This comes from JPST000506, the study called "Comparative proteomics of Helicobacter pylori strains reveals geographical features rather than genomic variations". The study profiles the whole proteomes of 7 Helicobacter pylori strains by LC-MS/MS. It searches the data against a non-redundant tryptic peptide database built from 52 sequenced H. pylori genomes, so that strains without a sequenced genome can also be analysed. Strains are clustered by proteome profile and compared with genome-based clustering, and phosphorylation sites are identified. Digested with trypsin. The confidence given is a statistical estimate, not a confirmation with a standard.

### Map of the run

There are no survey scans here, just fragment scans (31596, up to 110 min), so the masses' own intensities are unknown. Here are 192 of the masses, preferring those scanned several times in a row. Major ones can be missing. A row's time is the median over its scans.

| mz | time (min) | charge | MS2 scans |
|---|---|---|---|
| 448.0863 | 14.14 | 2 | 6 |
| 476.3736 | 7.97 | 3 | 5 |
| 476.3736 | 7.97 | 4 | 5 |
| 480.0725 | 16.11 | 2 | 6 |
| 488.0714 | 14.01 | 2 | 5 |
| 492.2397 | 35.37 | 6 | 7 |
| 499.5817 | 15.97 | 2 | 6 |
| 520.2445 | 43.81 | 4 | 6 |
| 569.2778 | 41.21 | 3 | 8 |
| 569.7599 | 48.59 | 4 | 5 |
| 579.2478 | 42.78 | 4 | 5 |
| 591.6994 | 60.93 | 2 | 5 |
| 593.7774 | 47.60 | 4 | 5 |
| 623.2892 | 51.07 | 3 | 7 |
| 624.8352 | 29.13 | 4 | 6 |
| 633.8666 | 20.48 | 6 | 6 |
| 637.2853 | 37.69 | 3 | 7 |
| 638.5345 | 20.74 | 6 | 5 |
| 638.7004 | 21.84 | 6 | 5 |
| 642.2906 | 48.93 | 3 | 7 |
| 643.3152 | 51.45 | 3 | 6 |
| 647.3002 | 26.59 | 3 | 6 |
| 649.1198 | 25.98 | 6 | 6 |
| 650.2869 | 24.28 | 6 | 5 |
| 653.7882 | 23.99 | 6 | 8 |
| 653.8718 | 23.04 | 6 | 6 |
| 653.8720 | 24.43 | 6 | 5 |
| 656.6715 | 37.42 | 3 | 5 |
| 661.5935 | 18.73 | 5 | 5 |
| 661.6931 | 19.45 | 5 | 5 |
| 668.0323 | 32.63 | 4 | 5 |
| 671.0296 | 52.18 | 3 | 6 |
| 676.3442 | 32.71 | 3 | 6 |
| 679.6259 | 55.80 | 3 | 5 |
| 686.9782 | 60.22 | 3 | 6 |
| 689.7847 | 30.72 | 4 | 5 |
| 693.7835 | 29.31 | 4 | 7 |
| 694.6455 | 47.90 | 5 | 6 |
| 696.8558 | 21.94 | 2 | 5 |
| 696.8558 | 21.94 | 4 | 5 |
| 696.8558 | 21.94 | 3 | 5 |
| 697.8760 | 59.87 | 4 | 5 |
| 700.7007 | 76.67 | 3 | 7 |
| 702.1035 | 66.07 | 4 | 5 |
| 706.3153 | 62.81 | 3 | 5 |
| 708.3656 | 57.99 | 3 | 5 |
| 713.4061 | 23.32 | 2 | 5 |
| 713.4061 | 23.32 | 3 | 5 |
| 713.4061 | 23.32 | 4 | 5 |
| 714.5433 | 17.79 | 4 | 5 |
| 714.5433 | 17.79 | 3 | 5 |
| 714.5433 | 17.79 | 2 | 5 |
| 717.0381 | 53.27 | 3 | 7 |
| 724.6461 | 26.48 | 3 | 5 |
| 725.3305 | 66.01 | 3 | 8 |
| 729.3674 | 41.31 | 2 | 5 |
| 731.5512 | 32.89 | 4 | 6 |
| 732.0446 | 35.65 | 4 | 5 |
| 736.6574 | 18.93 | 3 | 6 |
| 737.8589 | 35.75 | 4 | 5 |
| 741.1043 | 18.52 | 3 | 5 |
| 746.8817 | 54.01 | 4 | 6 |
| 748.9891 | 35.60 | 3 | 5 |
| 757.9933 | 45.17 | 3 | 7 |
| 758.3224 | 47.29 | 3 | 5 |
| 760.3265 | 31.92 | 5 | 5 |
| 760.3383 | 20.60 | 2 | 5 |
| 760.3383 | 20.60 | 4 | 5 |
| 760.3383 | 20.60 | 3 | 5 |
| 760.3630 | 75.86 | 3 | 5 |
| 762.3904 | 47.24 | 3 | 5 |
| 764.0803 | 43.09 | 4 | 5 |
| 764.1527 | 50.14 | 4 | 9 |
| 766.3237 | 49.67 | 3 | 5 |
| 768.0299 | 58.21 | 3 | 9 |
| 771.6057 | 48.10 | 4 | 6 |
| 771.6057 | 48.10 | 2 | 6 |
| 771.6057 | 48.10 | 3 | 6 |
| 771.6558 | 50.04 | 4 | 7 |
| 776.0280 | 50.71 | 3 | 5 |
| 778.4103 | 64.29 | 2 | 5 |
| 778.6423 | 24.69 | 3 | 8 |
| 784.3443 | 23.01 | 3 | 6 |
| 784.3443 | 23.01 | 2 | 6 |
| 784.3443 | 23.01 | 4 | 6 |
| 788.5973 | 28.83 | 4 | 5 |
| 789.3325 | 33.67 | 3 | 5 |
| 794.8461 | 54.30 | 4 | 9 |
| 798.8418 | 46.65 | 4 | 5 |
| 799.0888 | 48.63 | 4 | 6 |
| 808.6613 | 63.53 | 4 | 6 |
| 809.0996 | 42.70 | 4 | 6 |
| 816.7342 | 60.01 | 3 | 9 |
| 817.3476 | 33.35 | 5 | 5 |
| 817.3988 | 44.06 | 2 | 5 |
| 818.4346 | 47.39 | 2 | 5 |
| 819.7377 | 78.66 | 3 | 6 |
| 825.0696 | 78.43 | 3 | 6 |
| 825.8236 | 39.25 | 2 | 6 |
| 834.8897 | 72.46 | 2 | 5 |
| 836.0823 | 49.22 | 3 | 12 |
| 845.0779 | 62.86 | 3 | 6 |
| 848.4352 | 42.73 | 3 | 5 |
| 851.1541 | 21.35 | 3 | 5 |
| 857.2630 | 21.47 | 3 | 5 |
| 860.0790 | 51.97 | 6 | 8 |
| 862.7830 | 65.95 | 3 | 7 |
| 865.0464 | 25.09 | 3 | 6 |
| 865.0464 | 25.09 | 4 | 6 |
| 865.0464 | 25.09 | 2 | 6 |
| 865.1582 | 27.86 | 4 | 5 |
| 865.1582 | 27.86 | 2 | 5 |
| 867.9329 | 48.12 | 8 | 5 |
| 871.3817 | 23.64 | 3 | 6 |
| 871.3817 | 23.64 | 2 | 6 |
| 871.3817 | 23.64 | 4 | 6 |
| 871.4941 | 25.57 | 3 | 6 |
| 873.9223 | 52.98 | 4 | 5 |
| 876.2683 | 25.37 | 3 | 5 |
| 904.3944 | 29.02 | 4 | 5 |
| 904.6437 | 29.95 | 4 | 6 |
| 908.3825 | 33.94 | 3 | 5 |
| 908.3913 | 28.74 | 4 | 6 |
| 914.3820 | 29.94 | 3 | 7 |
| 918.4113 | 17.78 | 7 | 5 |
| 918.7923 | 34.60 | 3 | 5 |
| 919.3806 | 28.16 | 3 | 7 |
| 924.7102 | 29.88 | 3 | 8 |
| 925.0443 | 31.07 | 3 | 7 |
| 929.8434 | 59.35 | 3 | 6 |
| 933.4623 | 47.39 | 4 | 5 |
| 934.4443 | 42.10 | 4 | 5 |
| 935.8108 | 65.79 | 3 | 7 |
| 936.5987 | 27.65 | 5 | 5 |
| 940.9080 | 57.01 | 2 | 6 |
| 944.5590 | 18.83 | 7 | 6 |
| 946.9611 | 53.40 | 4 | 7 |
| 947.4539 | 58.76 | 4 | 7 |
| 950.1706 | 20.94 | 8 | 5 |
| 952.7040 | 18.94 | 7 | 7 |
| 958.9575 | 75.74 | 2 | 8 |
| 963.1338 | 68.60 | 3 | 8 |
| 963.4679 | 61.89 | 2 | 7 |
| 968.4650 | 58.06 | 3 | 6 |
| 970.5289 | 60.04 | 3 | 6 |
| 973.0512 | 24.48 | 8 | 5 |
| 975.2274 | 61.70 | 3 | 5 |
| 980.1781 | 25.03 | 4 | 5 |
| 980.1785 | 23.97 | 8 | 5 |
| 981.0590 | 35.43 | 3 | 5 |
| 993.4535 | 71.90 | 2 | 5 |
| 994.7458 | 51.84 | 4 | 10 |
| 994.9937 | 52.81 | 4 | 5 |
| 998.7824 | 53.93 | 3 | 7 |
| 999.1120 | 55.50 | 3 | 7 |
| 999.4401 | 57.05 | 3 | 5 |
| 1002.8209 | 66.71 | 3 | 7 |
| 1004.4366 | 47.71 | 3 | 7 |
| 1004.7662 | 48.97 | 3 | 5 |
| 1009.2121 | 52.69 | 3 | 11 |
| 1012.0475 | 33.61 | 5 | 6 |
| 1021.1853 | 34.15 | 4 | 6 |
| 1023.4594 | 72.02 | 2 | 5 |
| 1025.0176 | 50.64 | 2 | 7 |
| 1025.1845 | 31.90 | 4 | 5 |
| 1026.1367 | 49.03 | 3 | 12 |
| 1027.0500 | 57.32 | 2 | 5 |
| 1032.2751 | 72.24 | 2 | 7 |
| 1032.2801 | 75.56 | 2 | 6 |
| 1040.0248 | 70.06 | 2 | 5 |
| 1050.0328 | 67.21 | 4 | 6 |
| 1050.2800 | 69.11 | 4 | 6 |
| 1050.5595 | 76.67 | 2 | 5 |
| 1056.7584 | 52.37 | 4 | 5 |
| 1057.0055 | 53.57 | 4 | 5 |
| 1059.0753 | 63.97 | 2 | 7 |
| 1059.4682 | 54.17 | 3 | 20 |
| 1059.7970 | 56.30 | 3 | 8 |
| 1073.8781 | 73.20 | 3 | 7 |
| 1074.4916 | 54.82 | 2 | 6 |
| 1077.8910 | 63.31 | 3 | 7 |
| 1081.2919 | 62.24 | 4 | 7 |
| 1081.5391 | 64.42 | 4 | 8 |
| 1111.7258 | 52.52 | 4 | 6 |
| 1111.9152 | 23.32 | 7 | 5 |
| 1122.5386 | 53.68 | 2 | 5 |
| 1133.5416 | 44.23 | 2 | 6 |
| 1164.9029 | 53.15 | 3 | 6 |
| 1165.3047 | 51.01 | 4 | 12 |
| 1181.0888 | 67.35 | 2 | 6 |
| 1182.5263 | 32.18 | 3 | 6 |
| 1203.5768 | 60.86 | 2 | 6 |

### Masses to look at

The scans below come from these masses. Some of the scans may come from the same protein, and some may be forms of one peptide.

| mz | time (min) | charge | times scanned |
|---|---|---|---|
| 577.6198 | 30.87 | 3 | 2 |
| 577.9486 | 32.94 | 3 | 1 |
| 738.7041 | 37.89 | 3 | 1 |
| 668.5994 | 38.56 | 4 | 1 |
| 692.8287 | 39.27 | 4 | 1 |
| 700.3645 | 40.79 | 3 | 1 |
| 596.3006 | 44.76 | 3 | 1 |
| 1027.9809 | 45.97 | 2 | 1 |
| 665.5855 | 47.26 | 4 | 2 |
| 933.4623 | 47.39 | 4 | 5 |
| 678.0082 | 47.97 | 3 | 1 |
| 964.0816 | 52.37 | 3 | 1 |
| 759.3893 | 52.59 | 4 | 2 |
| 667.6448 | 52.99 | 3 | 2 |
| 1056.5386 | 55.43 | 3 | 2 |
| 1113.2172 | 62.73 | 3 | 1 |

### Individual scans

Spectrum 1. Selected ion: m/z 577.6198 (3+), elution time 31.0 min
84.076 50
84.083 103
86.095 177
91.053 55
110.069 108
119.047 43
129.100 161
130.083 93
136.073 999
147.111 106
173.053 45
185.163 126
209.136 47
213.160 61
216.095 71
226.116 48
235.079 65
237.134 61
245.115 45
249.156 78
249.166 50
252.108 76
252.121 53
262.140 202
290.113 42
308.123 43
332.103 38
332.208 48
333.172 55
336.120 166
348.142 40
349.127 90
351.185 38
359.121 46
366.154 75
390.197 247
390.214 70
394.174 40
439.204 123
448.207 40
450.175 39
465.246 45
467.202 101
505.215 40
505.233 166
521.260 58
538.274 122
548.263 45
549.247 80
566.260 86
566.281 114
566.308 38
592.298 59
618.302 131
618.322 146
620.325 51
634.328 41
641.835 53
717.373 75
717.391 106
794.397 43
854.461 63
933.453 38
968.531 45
Suggested sequence: DGYIVTNNHVIDGADK
Reliability: confident
Competing matches: none in contention
Interpreted peaks:
immonium K-17	84.08
immonium L/I	86.10
immonium H	110.07
y1-18	129.10
y1-17	130.08
y1	147.11
b2	173.05
y2-17	245.12
y2	262.14
a3	308.12
y3	333.17
b3	336.12
internal DGAD	359.12
internal NNH	366.15
y4	390.20
internal HVID	465.25
internal TNNH	467.20
y5	505.23
b5	548.26
y11^2	592.30
y6	618.30
y12^2	641.84
y7	717.37
y8	854.46

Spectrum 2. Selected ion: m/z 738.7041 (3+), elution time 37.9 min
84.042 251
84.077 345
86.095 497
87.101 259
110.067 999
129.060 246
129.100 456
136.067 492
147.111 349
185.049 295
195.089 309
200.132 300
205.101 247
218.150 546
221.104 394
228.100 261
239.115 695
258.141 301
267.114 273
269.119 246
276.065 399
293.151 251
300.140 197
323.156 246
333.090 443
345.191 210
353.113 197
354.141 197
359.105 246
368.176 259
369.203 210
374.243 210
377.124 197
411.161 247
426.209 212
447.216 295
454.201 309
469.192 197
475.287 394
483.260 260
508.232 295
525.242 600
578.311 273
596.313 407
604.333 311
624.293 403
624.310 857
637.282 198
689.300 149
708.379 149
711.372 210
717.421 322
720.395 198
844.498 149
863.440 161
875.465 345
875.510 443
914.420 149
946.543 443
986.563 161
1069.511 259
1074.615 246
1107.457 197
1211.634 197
Suggested sequence: HTTNAVIC(cam)DGAGAASALETGVAK
Reliability: confident
Competing matches: none in contention
Interpreted peaks:
immonium L/I	86.10
a1	110.07
y1-18	129.10
y1	147.11
y2	218.15
b2-18	221.10
b2	239.12
internal TGV	258.14
internal C(cam)D	276.07
internal C(cam)DG	333.09
b7^2	369.20
y4	374.24
a4	426.21
b4	454.20
y5	475.29
b5-17	508.23
b5	525.24
a6	596.31
y6	604.33
b6	624.31
y7	717.42
y9	875.47
y10	946.54

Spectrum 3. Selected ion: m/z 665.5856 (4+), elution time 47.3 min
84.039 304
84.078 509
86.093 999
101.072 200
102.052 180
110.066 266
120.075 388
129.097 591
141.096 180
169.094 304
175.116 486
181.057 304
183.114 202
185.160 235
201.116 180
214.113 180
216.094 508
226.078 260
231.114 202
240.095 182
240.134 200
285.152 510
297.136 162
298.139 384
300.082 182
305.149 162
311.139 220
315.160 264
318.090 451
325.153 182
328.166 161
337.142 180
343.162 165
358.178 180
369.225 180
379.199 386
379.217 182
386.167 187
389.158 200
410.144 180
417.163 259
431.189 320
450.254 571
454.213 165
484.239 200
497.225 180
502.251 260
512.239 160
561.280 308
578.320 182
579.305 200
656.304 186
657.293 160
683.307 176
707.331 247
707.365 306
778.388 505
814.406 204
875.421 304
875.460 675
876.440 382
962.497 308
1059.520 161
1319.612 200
Suggested sequence: LSDDVQGVLVSQVNENSPAEQAGFR
Reliability: confident
Competing matches: none in contention
Interpreted peaks:
a1	86.09
immonium Q	101.07
y1	175.12
b2-18	183.11
b2	201.12
b3-18	298.14
y2-17	305.15
internal DVQ	343.16
y3	379.22
internal EQAG	386.17
internal SDDV	417.16
b4	431.19
y4	450.25
b5-18	512.24
y5-17	561.28
y5	578.32
y6	707.33
y7	778.39
b8	814.41
y8	875.42
y9	962.50
y10-17	1059.52
y12	1319.61

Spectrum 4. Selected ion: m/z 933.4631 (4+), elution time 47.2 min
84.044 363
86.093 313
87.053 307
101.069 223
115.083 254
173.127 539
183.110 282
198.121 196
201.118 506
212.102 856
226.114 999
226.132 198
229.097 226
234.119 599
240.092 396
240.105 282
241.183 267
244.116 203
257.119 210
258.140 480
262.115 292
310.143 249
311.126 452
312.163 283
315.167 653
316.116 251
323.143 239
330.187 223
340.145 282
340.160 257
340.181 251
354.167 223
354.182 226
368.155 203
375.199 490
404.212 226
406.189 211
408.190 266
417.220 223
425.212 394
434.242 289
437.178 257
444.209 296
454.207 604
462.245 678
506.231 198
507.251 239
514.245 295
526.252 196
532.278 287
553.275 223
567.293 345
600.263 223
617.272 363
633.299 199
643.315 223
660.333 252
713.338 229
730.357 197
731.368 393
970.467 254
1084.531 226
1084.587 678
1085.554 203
Suggested sequence: GLSGGFSSRSLYSLGGARSISFN(deam)VASGSGWAGGYGFGR
Reliability: doubtful
Competing matches: GLSGGFSSRSLYSLGGARSISFNVASGSGWAGGYGFGR with an M+1 precursor [doubtful]
Either deamidation, or the instrument picked a heavier isotope.
Interpreted peaks, taking the likeliest candidate:
b3	258.14
b4	315.17
b5-18	354.18
b9^2	425.21
y10^2	514.25
y7	713.34
y9	970.47
b22-18^2	1085.55

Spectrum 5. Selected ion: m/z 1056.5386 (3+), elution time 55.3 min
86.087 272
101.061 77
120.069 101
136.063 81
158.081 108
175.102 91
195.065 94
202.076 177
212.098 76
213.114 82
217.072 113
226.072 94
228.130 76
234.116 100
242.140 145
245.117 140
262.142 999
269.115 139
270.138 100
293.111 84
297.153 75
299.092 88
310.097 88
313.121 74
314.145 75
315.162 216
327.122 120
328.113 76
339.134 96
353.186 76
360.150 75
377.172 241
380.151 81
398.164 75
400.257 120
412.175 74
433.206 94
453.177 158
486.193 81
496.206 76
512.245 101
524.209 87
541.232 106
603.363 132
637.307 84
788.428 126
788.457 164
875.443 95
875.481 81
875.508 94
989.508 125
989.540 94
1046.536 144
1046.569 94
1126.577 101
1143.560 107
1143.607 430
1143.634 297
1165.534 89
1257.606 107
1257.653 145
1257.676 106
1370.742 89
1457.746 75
Suggested sequence: SGIGINSYENFIQTDASINPGNSGGALIDSR
Reliability: fairly confident
Competing matches: none in contention
Interpreted peaks:
internal GIG	228.13
y2-17	245.12
y2	262.14
b4-18	297.15
b4	315.16
y3-17	360.15
y3	377.17
y5	603.36
y8	788.43
y9	875.44
y10	989.51
y11	1046.54
y12-17	1126.58
y12	1143.56
b11-17	1165.53
y13	1257.61
y14	1370.74
y15	1457.75

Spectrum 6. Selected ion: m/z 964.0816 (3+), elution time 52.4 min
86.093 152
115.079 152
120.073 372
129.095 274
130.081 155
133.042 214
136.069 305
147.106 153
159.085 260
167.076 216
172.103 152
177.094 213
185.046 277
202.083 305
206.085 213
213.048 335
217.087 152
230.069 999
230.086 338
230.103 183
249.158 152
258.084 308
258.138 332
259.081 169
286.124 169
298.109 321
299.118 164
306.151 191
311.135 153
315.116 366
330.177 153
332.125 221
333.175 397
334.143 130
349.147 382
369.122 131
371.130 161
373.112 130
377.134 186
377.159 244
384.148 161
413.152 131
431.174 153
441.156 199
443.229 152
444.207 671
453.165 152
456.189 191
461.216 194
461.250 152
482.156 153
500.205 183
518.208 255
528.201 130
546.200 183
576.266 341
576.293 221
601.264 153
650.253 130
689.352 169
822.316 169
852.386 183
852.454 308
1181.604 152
Suggested sequence: DNFWQMGDSGPC(cam)GPC(cam)SEIYIDQGEK
Reliability: fairly confident
Competing matches: none in contention
Interpreted peaks:
immonium L/I	86.09
y1-17	130.08
immonium C(cam)	133.04
a2	202.08
b2-17	213.05
b2	230.07
y2-18	258.14
y3	333.18
a3	349.15
b3	377.13
y4-18	443.23
y4-17	444.21
y4	461.25
b4-17	546.20
y5	576.27
y6	689.35
b6	822.32
y7	852.39
y10	1181.60

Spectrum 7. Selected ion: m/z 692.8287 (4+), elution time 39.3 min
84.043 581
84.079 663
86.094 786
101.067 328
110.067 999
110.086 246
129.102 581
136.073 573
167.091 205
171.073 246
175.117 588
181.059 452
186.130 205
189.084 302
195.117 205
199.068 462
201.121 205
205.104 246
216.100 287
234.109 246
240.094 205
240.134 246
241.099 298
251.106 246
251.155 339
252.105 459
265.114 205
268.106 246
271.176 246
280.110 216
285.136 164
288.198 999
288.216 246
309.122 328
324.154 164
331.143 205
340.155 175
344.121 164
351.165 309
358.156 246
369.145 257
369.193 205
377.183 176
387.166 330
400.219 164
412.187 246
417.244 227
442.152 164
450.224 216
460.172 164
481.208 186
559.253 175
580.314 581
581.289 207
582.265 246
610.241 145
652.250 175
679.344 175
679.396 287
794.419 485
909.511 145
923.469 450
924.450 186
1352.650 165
Suggested sequence: ESQDYM(ox)HFLLHNEGKEDVYEIR
Reliability: fairly confident
Competing matches: none in contention
Interpreted peaks:
immonium E-18	84.04
immonium K-17	84.08
immonium L/I	86.09
y1	175.12
a2	189.08
b2-18	199.07
y2-17	271.18
y2	288.20
y3-17	400.22
y3	417.24
b4-18	442.15
b4	460.17
y4	580.31
y5	679.40
y6	794.42
y7	923.47

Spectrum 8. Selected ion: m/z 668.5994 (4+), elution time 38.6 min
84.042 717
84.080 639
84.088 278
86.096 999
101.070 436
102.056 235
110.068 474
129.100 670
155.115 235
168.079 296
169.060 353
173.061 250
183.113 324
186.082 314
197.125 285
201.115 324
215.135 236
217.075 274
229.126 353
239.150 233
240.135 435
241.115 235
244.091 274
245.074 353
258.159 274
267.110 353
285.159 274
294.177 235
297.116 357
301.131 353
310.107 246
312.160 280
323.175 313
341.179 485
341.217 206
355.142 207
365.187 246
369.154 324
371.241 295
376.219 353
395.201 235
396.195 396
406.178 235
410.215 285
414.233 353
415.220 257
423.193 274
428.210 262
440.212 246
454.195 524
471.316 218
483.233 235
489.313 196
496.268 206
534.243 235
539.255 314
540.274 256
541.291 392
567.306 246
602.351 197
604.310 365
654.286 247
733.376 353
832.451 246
Suggested sequence: KETISAQN(deam)GAQGQLNGLQVEDLTQK
Reliability: doubtful
Competing matches: KETISAQNGAQGQLN(deam)GLQVEDLTQK [doubtful]
Interpreted peaks, taking the likeliest candidate:
immonium K-17	84.08
immonium L/I	86.10
immonium Q	101.07
immonium E	102.06
y1-18	129.10
b2-18	240.14
b2-17	241.12
internal N(deam)GA	244.09
internal LNG	285.16
b3-18	341.18
internal LQV	341.22
y3	376.22
b8-18^2	428.21
y4	489.31
b5-18	541.29
y5	604.31
y6	733.38
y7	832.45

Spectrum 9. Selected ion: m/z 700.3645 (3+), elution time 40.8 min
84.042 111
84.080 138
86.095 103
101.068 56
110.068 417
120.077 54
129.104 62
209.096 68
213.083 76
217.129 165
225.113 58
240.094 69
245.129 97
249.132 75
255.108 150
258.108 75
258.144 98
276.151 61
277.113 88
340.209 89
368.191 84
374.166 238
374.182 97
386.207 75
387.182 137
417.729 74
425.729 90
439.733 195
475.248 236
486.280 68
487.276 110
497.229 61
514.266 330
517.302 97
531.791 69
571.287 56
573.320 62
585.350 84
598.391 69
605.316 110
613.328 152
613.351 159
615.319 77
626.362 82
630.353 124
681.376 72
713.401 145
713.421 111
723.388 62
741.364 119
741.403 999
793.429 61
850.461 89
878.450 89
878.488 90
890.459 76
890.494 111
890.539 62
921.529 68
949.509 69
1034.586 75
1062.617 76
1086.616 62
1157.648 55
Suggested sequence: DRIEVQHALM(ox)PFELQEK
Reliability: confident
Competing matches: none in contention
Interpreted peaks:
immonium K-17	84.08
immonium L/I	86.10
y1-18	129.10
internal PF	245.13
b4-17^2	249.13
b2-17	255.11
internal QE	258.11
y2-18	258.14
y2	276.15
b3-17	368.19
y3-18	386.21
y3-17	387.18
b7^2	439.73
b8^2	475.25
b4-17	497.23
b4	514.27
y4	517.30
b9^2	531.79
b10^2	605.32
b5	613.33
internal PFELQ	615.32
a6	713.40
b6-18	723.39
b6	741.40
y6	793.43
a7	850.46
b7	878.45
y7	890.46
b8	949.51
a9	1034.59
b9	1062.62

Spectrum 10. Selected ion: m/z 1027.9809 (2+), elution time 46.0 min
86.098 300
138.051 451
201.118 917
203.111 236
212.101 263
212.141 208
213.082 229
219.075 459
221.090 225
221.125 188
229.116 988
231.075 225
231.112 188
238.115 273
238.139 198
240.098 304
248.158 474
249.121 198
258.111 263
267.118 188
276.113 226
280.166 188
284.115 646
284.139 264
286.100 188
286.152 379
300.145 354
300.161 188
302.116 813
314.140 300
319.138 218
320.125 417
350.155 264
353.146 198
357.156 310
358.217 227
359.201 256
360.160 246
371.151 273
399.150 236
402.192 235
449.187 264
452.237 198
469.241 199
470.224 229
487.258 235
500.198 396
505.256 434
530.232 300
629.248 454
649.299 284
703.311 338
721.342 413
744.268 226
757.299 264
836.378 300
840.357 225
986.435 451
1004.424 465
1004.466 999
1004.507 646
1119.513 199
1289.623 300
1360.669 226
Suggested sequence: DIAM(ox)TFAGIDPADSEEQTK
Reliability: confident
Competing matches: none in contention
Interpreted peaks:
immonium L/I	86.10
a2	201.12
b2	229.12
y2	248.16
b3	300.16
y3-18	358.22
y3-17	359.20
y4-18	487.26
y4	505.26
b5-18	530.23
internal PADSEE	629.25
y6-18	703.31
y6	721.34
y7	836.38
y9-18	986.44
y9	1004.47
y10	1119.51
y12	1289.62
y13	1360.67

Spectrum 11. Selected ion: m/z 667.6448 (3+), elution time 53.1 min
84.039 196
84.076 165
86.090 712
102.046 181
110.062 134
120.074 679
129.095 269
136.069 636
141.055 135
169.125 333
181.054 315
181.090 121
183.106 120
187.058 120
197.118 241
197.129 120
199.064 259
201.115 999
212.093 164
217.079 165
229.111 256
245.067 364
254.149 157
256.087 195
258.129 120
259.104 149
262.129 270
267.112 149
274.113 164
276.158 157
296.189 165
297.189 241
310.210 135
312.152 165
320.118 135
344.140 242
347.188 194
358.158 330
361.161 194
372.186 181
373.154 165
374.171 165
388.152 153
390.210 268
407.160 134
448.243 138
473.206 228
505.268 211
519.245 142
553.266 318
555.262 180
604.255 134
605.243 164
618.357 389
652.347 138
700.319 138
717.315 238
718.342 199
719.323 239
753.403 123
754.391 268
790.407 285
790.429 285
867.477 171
Suggested sequence: DIDELYGEEFGDLGTAEK
Reliability: fairly confident
Competing matches: none in contention
Interpreted peaks:
b2	229.11
y2	276.16
b3	344.14
y3	347.19
y4	448.24
b4	473.21
y5	505.27
y15^3	553.27
y6	618.36
y8	790.41

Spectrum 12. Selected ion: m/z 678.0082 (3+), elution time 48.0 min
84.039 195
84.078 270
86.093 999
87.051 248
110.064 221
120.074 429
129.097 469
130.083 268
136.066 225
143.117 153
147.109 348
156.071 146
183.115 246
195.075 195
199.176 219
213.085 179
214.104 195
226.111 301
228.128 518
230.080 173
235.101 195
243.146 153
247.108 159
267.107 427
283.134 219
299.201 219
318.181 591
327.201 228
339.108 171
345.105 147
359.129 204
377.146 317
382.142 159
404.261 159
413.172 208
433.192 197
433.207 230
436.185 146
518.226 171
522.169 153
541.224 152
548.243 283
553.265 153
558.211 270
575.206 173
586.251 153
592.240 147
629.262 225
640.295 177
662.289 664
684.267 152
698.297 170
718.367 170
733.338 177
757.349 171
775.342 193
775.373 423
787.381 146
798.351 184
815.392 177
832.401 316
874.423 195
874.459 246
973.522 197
Suggested sequence: LNENDFVVGAVVINDDGNK
Reliability: confident
Competing matches: none in contention
Interpreted peaks:
a1	86.09
y1-17	130.08
y1	147.11
b2	228.13
y2-18	243.15
y3	318.18
internal NDD	345.11
internal END	359.13
internal NDF	377.15
y4	433.21
y5	548.24
b5	586.25
y6	662.29
b6	733.34
y7-18	757.35
y7	775.37
b7-17	815.39
b7	832.40
y8	874.42
y9	973.52

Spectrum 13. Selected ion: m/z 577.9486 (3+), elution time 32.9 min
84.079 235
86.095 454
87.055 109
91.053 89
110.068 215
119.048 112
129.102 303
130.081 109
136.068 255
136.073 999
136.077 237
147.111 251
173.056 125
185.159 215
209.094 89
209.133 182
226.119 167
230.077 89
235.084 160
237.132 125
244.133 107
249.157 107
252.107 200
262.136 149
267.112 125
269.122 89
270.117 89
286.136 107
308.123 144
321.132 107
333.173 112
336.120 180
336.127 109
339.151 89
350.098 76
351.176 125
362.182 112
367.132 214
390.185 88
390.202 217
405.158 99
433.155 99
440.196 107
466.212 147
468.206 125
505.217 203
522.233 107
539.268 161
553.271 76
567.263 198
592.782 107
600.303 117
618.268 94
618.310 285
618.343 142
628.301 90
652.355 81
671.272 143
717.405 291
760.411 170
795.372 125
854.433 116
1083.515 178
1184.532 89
Compared with scan 1, the neutral mass is about 0.99 Da heavier. The peaks in common include that scan's b2, b3, y1, y2, y3, y4 and y6. Shifted by that mass, divided by the ion's charge: that scan's y11^2 to 592.78.
Suggested sequence: DGYIVTN(deam)NHVIDGADK
Reliability: tentative
Competing matches: DGYIVTNN(deam)HVIDGADK [tentative]
Too few site-determining ions to place the modification firmly.
Interpreted peaks, taking the likeliest candidate:
immonium K-17	84.08
immonium L/I	86.10
immonium N	87.06
immonium H	110.07
y1-18	129.10
immonium Y	136.08
y1	147.11
b2	173.06
y2-18	244.13
y2	262.14
internal IDG	286.14
a3	308.12
y3	333.17
b3	336.12
internal NHV	351.18
internal N(deam)NH	367.13
y4	390.20
internal N(deam)NHV	466.21
y5	505.22
y11^2	592.78
y6-18	600.30
y6	618.31
y7	717.41
y8	854.43
y10	1083.52
y11	1184.53

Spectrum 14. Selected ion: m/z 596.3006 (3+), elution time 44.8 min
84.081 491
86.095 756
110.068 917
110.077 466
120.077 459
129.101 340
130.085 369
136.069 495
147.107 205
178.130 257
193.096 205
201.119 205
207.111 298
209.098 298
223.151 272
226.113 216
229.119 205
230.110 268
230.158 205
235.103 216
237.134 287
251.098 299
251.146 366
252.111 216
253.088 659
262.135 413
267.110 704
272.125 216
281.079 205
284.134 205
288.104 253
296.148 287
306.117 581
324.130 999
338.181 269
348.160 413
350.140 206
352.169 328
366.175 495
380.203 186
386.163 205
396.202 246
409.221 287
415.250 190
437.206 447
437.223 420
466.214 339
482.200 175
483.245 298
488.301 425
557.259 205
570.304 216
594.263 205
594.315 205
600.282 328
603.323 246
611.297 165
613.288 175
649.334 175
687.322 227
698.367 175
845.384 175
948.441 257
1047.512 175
Suggested sequence: GEHLYSFNVHDLLDK
Reliability: confident
Competing matches: none in contention
Interpreted peaks:
immonium K-17	84.08
immonium L/I	86.10
y1-18	129.10
y1-17	130.09
y1	147.11
y2	262.14
b3-18	306.12
b3	324.13
internal HDL	366.18
a4	409.22
b4	437.21
b8-17^2	466.21
y4	488.30
y10^2	594.32
b5	600.28
y5	603.32
b6	687.32
b8	948.44
b9	1047.51

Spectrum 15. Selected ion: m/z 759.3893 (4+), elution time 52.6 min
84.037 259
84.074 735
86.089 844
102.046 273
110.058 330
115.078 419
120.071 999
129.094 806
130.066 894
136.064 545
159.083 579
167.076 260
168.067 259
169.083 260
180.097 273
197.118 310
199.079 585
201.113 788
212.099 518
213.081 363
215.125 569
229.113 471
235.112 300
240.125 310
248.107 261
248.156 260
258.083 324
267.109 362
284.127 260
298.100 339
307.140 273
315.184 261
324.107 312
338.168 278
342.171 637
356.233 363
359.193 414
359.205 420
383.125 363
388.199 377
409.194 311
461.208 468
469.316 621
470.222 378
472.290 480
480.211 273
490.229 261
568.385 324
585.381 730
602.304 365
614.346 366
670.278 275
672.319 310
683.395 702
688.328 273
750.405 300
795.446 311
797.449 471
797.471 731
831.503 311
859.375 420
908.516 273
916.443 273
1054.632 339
Suggested sequence: DIDKDTIDFVPNYDDTLKEPDILPSR
Reliability: fairly confident
Competing matches: none in contention
Interpreted peaks:
b2	229.11
y3-17	342.17
y3	359.21
y4	472.29
y5	585.38
b6-18	670.28
y6-17	683.40
b6	688.33
y7	797.45
y8-18	908.52
b8	916.44

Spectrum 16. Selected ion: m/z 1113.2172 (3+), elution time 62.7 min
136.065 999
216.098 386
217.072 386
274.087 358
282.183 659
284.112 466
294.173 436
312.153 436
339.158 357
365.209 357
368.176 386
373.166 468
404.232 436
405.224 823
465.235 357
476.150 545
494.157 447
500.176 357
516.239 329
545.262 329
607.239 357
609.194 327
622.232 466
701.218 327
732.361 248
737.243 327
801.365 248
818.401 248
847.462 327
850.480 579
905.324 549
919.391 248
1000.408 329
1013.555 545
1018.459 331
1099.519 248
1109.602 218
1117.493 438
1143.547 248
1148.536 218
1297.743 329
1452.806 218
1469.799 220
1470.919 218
Suggested sequence: GADGSSM(ox)DPALVTDGESYVATGNIYDTLVQFK
Reliability: fairly confident
Competing matches: none in contention
Interpreted peaks:
a3	216.10
internal PAL	282.18
y2	294.17
y3-18	404.23
y3-17	405.22
b7	622.23
b8	737.24
y7	850.48
b10	905.32
b11-18	1000.41
y8	1013.56
b11	1018.46
b12-18	1099.52
y9-17	1109.60
b12	1117.49
y11	1297.74
y13-17	1452.81
y13	1469.80

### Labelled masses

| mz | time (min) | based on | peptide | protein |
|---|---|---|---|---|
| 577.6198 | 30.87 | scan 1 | DGYIVTNNHVIDGADK | htrA |
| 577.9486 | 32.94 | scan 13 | DGYIVTN(deam)NHVIDGADK (site uncertain) | htrA |
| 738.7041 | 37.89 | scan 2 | HTTNAVIC(cam)DGAGAASALETGVAK | frdA |
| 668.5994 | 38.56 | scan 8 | KETISAQN(deam)GAQGQLNGLQVEDLTQK (only a guess) | htrA, if the peptide is right |
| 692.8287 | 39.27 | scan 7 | ESQDYM(ox)HFLLHNEGKEDVYEIR | frdA |
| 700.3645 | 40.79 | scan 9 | DRIEVQHALM(ox)PFELQEK | frdA |
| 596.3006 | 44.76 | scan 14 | GEHLYSFNVHDLLDK | a variant or close relative of frdA |
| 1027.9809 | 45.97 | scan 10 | DIAM(ox)TFAGIDPADSEEQTK | a variant or close relative of frdA |
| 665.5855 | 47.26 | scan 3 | LSDDVQGVLVSQVNENSPAEQAGFR | htrA |
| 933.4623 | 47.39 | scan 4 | GLSGGFSSRSLYSLGGARSISFN(deam)VASGSGWAGGYGFGR (only a guess) | - |
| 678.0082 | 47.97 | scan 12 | LNENDFVVGAVVINDDGNK | gyrA |
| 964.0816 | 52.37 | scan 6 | DNFWQMGDSGPC(cam)GPC(cam)SEIYIDQGEK | alaS |
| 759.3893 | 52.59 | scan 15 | DIDKDTIDFVPNYDDTLKEPDILPSR | gyrA |
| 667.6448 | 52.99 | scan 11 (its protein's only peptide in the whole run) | DIDELYGEEFGDLGTAEK | Energy transducer TonB (A0AAE7P672) (rests on one peptide) |
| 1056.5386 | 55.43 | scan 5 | SGIGINSYENFIQTDASINPGNSGGALIDSR | htrA |
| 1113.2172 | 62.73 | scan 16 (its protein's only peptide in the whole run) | GADGSSM(ox)DPALVTDGESYVATGNIYDTLVQFK | ABC transporter substrate-binding protein (A0A7K1NYG6) (rests on one peptide) |

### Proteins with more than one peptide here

- Scans 1, 3, 5 and 13: 3 peptides of HtrA (htrA, A0A5P6A7M4). These scans cover residues 109-124, 200-230 and 404-428 of its 476 residues. Scan 8 may belong here too.
- Scans 2, 7, 9, 10 and 14: 5 peptides of Fumarate reductase flavoprotein subunit (frdA, O06913) or of its close relatives.
- Scans 12 and 15: 2 peptides of DNA gyrase subunit A (gyrA, A0A6S6PDX9). These scans cover residues 141-166 and 695-713 of its 827 residues.